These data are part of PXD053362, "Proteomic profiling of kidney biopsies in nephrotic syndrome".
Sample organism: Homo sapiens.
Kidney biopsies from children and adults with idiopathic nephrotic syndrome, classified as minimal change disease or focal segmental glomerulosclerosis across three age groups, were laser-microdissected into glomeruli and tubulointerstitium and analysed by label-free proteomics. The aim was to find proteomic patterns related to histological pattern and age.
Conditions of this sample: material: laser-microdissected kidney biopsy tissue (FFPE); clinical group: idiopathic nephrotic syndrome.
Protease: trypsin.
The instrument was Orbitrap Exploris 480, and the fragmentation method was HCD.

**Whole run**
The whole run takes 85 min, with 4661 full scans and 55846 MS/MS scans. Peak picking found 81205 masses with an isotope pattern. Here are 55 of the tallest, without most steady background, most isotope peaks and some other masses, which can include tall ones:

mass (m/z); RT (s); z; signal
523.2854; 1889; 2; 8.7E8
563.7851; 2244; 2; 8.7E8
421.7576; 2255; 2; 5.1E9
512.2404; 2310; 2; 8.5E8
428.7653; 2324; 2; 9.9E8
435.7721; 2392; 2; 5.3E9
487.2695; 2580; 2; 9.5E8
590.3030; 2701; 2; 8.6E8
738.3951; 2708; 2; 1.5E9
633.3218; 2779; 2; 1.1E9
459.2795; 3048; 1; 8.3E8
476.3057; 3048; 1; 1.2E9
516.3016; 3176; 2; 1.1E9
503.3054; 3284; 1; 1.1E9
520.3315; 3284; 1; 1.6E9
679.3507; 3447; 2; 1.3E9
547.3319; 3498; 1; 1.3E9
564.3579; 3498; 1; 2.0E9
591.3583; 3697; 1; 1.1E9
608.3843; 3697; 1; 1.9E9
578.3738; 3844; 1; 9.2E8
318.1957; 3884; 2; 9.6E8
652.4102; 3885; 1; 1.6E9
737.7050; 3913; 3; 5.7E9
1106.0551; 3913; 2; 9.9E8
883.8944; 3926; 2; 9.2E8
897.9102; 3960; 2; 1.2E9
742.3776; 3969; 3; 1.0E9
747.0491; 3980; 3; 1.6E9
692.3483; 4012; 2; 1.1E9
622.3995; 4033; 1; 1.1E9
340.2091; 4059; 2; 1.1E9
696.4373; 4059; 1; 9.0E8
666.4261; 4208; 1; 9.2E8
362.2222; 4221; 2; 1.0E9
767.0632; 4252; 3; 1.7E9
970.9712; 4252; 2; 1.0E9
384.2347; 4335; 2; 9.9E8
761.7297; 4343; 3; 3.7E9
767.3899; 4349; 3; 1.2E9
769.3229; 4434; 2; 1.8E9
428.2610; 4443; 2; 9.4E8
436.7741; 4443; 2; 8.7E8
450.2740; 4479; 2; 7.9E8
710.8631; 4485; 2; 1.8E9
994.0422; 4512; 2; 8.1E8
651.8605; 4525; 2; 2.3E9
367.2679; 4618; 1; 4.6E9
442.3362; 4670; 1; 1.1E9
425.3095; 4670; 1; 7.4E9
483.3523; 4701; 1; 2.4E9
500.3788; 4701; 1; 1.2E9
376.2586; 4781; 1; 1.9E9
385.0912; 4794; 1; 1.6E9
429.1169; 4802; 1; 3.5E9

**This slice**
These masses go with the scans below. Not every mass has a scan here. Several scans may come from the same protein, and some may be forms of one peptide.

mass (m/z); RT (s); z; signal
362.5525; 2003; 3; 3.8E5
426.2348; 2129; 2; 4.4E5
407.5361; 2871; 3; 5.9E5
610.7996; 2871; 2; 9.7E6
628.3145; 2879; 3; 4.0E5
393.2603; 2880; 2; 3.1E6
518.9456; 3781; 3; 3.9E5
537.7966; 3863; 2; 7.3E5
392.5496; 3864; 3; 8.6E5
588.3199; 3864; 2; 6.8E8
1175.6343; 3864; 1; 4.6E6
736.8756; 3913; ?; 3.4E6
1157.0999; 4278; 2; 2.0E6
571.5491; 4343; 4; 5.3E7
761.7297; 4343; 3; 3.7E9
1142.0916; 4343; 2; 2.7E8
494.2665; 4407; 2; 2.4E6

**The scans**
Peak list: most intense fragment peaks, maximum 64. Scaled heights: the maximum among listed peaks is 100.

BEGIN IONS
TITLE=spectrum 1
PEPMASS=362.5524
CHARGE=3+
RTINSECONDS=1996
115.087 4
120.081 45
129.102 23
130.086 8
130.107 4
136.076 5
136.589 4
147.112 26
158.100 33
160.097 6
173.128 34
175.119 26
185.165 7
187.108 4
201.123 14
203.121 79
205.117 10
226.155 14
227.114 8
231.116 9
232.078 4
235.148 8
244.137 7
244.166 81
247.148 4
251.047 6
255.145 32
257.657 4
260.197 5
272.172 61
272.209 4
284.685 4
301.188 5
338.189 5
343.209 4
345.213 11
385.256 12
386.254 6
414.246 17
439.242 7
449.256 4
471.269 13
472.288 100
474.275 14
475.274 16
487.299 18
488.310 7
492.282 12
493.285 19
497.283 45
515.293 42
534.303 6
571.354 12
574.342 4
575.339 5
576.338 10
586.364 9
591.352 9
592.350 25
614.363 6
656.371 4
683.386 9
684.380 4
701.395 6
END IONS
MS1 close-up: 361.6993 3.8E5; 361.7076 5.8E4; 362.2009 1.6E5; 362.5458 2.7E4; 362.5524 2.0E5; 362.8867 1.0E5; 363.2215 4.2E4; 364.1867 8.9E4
Candidates:
* SRVATVSLPR (almost certain, 99%)
From: Trypsin (P00761, Sus scrofa), a common contaminant
Annotation:
472.288: y4+
272.172: y2+
497.283: b5-H2O+
515.293: b5+
255.145: y2-NH3+
175.119: y1+
487.299: a5+
414.246: b4+
385.256: y3+
571.354: y5+
586.364: a6+
683.386: b7-H2O+
227.114: b2-NH3+
244.137: b2+
614.363: b6+
386.254: a4+
701.395: b7+
343.209: b3+
136.589: y2++

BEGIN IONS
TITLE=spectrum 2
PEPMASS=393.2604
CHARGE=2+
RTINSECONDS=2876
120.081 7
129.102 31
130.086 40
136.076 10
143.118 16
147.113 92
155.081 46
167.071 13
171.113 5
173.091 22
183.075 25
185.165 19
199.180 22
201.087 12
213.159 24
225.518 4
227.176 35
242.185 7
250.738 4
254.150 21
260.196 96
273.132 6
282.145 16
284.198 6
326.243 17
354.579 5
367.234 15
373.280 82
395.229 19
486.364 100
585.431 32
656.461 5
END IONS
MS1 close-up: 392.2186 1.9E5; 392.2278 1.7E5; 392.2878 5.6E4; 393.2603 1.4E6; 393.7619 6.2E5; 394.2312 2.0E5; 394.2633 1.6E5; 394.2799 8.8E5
Candidates:
* EAVLLLK (almost certain, 99%)
From: Large ribosomal subunit protein uL4 (RPL4, P36578)
Annotation:
486.364: y4+
260.196: y2+
147.113: y1+
373.280: y3+
130.086: y1-NH3+
227.176: int(LL)
585.431: y5+
129.102: y1-H2O+
183.075: b2-H2O+
213.159: int(VL)
173.091: a2+
199.180: int(LL-CO)
395.229: b4-H2O+
185.165: int(VL-CO)
326.243: int(VLL)
143.118: int(AV-CO)
282.145: b3-H2O+
201.087: b2+
242.185: y2-H2O+
284.198: int(AVL)
171.113: int(AV)

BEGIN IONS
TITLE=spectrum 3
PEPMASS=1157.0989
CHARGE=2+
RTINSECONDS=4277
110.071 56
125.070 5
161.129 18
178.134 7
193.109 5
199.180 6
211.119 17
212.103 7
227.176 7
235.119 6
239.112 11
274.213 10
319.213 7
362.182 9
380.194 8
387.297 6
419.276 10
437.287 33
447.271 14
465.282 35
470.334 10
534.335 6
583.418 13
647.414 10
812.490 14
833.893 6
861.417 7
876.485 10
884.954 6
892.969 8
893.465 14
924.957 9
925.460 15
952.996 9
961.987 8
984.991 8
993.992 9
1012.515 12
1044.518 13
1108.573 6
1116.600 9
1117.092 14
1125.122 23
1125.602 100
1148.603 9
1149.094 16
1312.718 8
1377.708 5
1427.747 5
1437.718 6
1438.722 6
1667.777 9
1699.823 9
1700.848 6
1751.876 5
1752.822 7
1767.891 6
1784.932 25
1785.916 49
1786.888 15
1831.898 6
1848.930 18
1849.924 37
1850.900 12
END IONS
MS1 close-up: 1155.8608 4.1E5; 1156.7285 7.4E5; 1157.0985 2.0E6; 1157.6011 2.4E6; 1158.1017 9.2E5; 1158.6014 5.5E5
Candidates: no peptide assigned

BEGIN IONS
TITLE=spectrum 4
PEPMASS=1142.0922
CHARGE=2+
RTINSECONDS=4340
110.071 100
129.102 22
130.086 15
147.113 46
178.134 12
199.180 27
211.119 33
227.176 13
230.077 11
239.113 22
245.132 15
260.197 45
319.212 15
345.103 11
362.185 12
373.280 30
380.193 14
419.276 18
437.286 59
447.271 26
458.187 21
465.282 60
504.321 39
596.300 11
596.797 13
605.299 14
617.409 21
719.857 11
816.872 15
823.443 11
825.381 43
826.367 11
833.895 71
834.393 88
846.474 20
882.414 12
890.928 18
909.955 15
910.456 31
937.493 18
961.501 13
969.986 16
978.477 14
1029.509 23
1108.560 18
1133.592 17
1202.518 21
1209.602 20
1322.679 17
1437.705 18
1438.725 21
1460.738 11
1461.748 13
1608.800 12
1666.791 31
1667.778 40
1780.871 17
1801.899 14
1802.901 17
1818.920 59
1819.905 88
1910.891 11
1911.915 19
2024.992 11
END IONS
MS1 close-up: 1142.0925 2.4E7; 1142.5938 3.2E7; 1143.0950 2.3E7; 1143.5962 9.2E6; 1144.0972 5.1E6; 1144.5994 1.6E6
Candidates:
* IITHPNFNGNTLDNDIMLIK (almost certain, 99%)
From: Trypsin (P00761, Sus scrofa), a common contaminant
Annotation:
110.071: imm H
834.393: b15++ 13C
833.895: b15++
465.282: b4+
1818.920: y16+
437.286: a4+
147.113: y1+
260.197: y2+
825.381: b15-NH3++
504.321: y4+
211.119: int(TH-CO)
910.456: y16++ 13C
1666.791: b15+
373.280: y3+
199.180: a2+
447.271: b4-H2O+
129.102: y1-H2O+
239.113: int(TH)
617.409: y5+
458.187: int(LDND)
846.474: y7+
1209.602: b11+
1108.560: b10+
1437.705: b13+
937.493: b8+
1133.592: p-NH3++
1802.901: y16-NH3+ 13C
1322.679: b12+
969.986: y17-NH3++
909.955: y16++
130.086: y1-NH3+
245.132: int(IM)
978.477: y17++
1801.899: y16-NH3+
605.299: b11++
227.176: b2+
961.501: y8+
1461.748: y13+ 13C
596.797: b11-NH3++
230.077: int(DN)
1460.738: y13+
345.103: int(DND)
596.300: b11-H2O++
1910.891: b17+
823.443: b7+

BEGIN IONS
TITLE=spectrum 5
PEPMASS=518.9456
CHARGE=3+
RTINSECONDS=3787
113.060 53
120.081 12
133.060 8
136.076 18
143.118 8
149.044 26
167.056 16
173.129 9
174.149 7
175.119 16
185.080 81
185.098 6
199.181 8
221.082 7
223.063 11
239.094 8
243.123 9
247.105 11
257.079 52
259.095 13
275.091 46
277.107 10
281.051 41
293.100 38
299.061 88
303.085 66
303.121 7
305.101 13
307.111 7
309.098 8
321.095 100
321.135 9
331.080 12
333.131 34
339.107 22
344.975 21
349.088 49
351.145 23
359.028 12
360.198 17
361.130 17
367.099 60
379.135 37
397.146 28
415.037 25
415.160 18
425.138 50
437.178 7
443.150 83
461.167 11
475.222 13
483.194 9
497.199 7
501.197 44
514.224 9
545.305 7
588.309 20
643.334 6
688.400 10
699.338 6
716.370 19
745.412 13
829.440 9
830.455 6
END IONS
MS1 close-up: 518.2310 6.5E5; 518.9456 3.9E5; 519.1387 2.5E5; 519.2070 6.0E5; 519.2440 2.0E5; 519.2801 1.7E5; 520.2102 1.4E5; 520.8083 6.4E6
Candidates:
* VDNANVLLQIDNAR (highly likely, 90%)
From: Keratin, type I cytoskeletal 14 (KRT14, P02533) (or a close relative), a common contaminant
Annotation:
588.309: y5+
716.370: y6+
360.198: y3+
175.119: y1+
475.222: y4+
514.224: b5+
497.199: b5-NH3+
699.338: y6-NH3+

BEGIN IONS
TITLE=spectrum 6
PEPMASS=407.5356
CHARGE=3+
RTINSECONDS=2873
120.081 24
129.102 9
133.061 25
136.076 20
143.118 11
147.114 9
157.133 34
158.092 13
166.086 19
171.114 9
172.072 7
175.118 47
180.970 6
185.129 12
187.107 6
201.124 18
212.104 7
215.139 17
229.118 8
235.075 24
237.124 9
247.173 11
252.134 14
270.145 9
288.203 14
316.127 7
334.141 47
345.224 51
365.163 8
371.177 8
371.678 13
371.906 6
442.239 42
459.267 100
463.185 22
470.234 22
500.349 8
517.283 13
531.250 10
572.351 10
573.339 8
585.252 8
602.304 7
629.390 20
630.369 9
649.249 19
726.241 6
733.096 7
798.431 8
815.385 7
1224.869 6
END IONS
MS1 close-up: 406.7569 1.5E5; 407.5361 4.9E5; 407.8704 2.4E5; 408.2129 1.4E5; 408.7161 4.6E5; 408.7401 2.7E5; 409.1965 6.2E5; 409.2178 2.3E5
Candidates:
* M[Oxidation]SVEADINGLR (almost certain, 99%)
From: Keratin, type I cytoskeletal 14 (KRT14, P02533) (or a close relative), a common contaminant
Annotation:
459.267: y4+
345.224: y3+
175.118: y1+
334.141: b3+
442.239: y4-NH3+
235.075: b2+
463.185: b4+
649.249: b6+
201.124: int(VE-CO)
288.203: y2+
158.092: y1-NH3+
143.118: int(GL-CO)
572.351: y5+
171.114: int(GL)
270.145: b3-CH4SO+
585.252: b6-CH4SO+
229.118: int(VE)
172.072: int(NG)
187.107: int(SV)

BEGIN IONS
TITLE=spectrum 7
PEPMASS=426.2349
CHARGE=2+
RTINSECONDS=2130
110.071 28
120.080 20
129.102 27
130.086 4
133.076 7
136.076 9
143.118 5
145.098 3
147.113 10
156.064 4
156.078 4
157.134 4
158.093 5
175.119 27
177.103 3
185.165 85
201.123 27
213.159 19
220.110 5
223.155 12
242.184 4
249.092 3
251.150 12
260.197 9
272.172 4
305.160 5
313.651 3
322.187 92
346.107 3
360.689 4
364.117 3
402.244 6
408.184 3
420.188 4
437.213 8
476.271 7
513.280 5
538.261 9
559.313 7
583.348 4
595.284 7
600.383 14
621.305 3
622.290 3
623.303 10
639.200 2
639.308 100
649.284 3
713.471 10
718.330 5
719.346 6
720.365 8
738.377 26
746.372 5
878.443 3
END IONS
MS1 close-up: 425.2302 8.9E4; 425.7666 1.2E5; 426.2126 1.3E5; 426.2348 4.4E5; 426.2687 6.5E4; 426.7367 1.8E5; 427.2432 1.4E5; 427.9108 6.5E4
Candidates:
* IVTTDFR (almost certain, 99%)
From: Lysosomal Pro-X carboxypeptidase (PRCP, P42785)
Annotation:
639.308: y5+
322.187: y2+
185.165: a2+
201.123: int(VT)
175.119: y1+
738.377: y6+
120.080: imm F
213.159: b2+
538.261: y4+
720.365: y6-H2O+
437.213: y3+
158.093: y1-NH3+
305.160: y2-NH3+
360.689: y6-H2O++
420.188: y3-NH3+

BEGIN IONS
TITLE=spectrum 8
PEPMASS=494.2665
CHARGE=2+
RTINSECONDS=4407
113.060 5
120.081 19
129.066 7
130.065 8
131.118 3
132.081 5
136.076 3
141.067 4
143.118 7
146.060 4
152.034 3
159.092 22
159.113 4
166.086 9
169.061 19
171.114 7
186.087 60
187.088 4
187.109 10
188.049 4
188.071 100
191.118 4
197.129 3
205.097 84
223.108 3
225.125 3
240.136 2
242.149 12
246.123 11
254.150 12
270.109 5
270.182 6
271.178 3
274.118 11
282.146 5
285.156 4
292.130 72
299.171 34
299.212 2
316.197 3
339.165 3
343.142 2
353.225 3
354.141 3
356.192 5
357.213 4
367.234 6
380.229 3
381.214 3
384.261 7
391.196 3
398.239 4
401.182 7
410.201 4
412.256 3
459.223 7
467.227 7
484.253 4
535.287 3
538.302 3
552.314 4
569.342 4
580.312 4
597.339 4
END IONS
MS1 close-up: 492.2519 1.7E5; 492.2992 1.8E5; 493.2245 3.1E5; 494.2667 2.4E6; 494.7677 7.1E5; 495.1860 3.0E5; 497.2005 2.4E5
Candidates:
* GQLQGIVSW (more likely than not, 80%)
* GQLQGLVSW (less likely, 15%)
Leucine and isoleucine cannot be told apart here.
From: Trypsin (P00761, Sus scrofa) (or a close relative), a common contaminant
Annotation (best match):
205.097: y1+
292.130: y2+
186.087: b2+
299.171: b3+
159.092: imm W
169.061: b2-NH3+
242.149: int(QL)
274.118: y2-H2O+
187.109: int(VS)
171.114: int(GI)
467.227: b5-NH3+
143.118: int(GI-CO)
270.182: int(GIV)
282.146: b3-NH3+
580.312: b6-NH3+
187.088: y1-H2O+
357.213: int(GIVS)
398.239: int(QGIV)
159.113: int(VS-CO)
569.342: a6+
484.253: b5+
410.201: b4-NH3+
597.339: b6+
412.256: int(LQGI)
271.178: a3+
391.196: y3+

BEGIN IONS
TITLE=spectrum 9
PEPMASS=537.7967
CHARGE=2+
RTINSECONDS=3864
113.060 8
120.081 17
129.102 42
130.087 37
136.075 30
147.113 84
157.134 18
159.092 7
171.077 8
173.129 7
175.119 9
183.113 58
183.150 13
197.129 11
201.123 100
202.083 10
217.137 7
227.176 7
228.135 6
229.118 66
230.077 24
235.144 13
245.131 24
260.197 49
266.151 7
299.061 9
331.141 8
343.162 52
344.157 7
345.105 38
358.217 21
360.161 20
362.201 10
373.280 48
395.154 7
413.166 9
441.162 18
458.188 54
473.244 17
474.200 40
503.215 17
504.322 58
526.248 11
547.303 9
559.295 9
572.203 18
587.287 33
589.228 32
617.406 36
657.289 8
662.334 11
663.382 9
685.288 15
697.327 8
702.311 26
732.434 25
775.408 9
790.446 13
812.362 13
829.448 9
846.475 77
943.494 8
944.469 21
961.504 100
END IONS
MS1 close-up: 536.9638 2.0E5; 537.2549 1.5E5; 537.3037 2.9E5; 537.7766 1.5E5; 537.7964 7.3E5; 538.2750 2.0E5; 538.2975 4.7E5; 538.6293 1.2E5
Against scan 4, the neutral mass is about 1208.59 Da lighter. Recurring here: scan 4's y1+, y2+, y3+, y4+, y5+, y7+ and y8+. Moved by the same mass: scan 4's b13+ to 229.118 (b2+ here), b15+ to 458.188 (b4+ here), b17+ to 702.311 (b6+ here).
Candidates:
* LDNDIMLIK (almost certain, 99%)
From: Trypsin (P00761, Sus scrofa), a common contaminant
Annotation:
961.504: y8+
201.123: a2+
147.113: y1+
846.475: y7+
229.118: b2+
504.322: y4+
458.188: b4+
343.162: b3+
260.197: y2+
373.280: y3+
129.102: y1-H2O+
474.200: int(NDIM)
345.105: int(DND)
130.087: y1-NH3+
617.406: y5+
702.311: b6+
732.434: y6+
230.077: int(DN)
245.131: int(IM)
944.469: y8-NH3+
358.217: int(IML)
360.161: int(DIM)
441.162: b4-NH3+
473.244: int(DIML)
685.288: b6-NH3+
202.083: int(DN-CO)
829.448: y7-NH3+
943.494: y8-H2O+
227.176: int(LI)
217.137: int(IM-CO)

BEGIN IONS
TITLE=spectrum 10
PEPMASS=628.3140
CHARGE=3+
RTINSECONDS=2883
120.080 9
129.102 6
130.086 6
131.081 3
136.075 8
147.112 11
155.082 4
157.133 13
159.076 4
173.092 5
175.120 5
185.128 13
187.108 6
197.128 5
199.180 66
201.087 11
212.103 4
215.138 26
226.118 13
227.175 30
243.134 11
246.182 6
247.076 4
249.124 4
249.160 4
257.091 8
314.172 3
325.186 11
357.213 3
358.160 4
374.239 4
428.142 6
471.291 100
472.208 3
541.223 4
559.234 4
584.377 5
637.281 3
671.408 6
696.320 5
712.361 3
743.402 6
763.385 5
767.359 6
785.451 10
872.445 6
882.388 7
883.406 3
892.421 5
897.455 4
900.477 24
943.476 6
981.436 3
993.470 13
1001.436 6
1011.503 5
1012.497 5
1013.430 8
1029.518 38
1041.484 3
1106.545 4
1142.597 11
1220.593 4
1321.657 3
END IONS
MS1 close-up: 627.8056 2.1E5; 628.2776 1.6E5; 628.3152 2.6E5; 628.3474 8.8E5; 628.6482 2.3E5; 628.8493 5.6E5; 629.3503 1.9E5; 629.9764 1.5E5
Candidates:
* IAEFTTNLTEEEEK[Methyl]SK (less likely, 30%)
* IAEFTTNLTEEEE[Methyl]KSK (less likely, 15%)
* IAEFTTNLTEE[Methyl]EEKSK (less likely, 15%)
* IAEFTTNLTEEE[Methyl]EKSK (less likely, 15%)
The peaks do not settle the modification site.
From: Myosin-9 (MYH9, P35579), if the peptide is right
Annotation (best match):
185.128: b2+
993.470: y8+
157.133: a2+
147.112: y1+
120.080: imm F
872.445: b8-H2O+
130.086: y1-NH3+
129.102: y1-H2O+
763.385: y6+
892.421: y7+
1220.593: y10+
1106.545: y9+
314.172: b3+
1321.657: y11+

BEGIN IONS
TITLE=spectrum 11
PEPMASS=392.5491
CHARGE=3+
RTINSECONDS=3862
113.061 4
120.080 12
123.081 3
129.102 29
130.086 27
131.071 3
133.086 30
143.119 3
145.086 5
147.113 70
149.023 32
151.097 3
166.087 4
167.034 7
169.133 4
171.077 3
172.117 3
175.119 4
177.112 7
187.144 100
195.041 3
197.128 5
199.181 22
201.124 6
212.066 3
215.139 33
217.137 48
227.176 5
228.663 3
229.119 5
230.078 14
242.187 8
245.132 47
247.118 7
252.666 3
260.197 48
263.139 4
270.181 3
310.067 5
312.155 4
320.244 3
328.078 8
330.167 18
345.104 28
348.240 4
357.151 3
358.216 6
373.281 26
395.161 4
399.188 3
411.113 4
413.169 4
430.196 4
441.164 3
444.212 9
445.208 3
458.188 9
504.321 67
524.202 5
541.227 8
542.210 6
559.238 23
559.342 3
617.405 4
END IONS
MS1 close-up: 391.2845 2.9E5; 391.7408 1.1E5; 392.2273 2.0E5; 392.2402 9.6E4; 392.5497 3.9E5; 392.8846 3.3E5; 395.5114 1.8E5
Relative to scan 9, this peptide measures about 101.05 Da heavier. The two peak together, so the shorter may have broken off the longer in the ion source. Recurring here: scan 9's y1+, y2+, y3+, y4+ and y5+. Shifted by that mass: that scan's b2+ to 330.167 (b3+ here), b3+ to 444.212 (b4+ here), b4+ to 559.238 (b5+ here).
Candidates:
* TLDNDIMLIK (almost certain, 99%)
From: Trypsin (P00761, Sus scrofa), a common contaminant
Annotation:
187.144: y3++
147.113: y1+
504.321: y4+
260.197: y2+
217.137: int(IM-CO)
245.132: int(IM)
215.139: b2+
129.102: y1-H2O+
345.104: int(DND)
130.086: y1-NH3+
373.281: y3+
559.238: b5+
199.181: int(LI-CO)
330.167: b3+
230.078: int(DN)
444.212: b4+
458.188: int(LDND)
541.227: b5-H2O+
242.187: y2-H2O+
542.210: b5-NH3+
358.216: int(IML)
201.124: int(LD-CO)
229.119: int(LD)
197.128: b2-H2O+
227.176: int(LI)
312.155: b3-H2O+
617.405: y5+
252.666: y4++

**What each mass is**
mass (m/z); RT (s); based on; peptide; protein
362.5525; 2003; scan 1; SRVATVSLPR; Trypsin (P00761) of Sus scrofa, a contaminant
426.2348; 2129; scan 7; IVTTDFR; PRCP
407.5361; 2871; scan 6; M[Oxidation]SVEADINGLR; KRT14 (or a close relative), a contaminant
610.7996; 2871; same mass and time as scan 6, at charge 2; M[Oxidation]SVEADINGLR; KRT14 (or a close relative), a contaminant
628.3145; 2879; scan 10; IAEFTTNLTEEEEK[Methyl]SK (only a guess); MYH9, if the peptide is right
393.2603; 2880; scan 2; EAVLLLK; RPL4
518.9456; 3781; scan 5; VDNANVLLQIDNAR; KRT14 (or a close relative), a contaminant
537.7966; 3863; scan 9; LDNDIMLIK; Trypsin (P00761) of Sus scrofa, a contaminant
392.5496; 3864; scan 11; TLDNDIMLIK; Trypsin (P00761) of Sus scrofa, a contaminant
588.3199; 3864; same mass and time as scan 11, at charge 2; TLDNDIMLIK; Trypsin (P00761) of Sus scrofa, a contaminant
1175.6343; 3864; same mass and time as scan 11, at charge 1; TLDNDIMLIK; Trypsin (P00761) of Sus scrofa, a contaminant
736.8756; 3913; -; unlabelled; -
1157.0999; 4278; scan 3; unlabelled; -
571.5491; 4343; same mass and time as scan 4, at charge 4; IITHPNFNGNTLDNDIMLIK; Trypsin (P00761) of Sus scrofa, a contaminant
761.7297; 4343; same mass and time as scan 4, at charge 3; IITHPNFNGNTLDNDIMLIK; Trypsin (P00761) of Sus scrofa, a contaminant
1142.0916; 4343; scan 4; IITHPNFNGNTLDNDIMLIK; Trypsin (P00761) of Sus scrofa, a contaminant
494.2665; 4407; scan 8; GQLQGIVSW (I or L uncertain); Trypsin (P00761) of Sus scrofa (or a close relative), a contaminant

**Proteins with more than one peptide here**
- Scans 1, 4, 8, 9 and 11: 5 peptides of Trypsin (P00761, Sus scrofa), a common contaminant. These scans cover residues 78-97, 106-115 and 193-201 of its 231 residues. 1 of the peptides could also come from a close relative.
- Scans 5 and 6: 2 peptides of Keratin, type I cytoskeletal 14 (KRT14, P02533), a common contaminant. These scans cover residues 181-194 and 212-222 of its 472 residues. 1 of the peptides could also come from a close relative.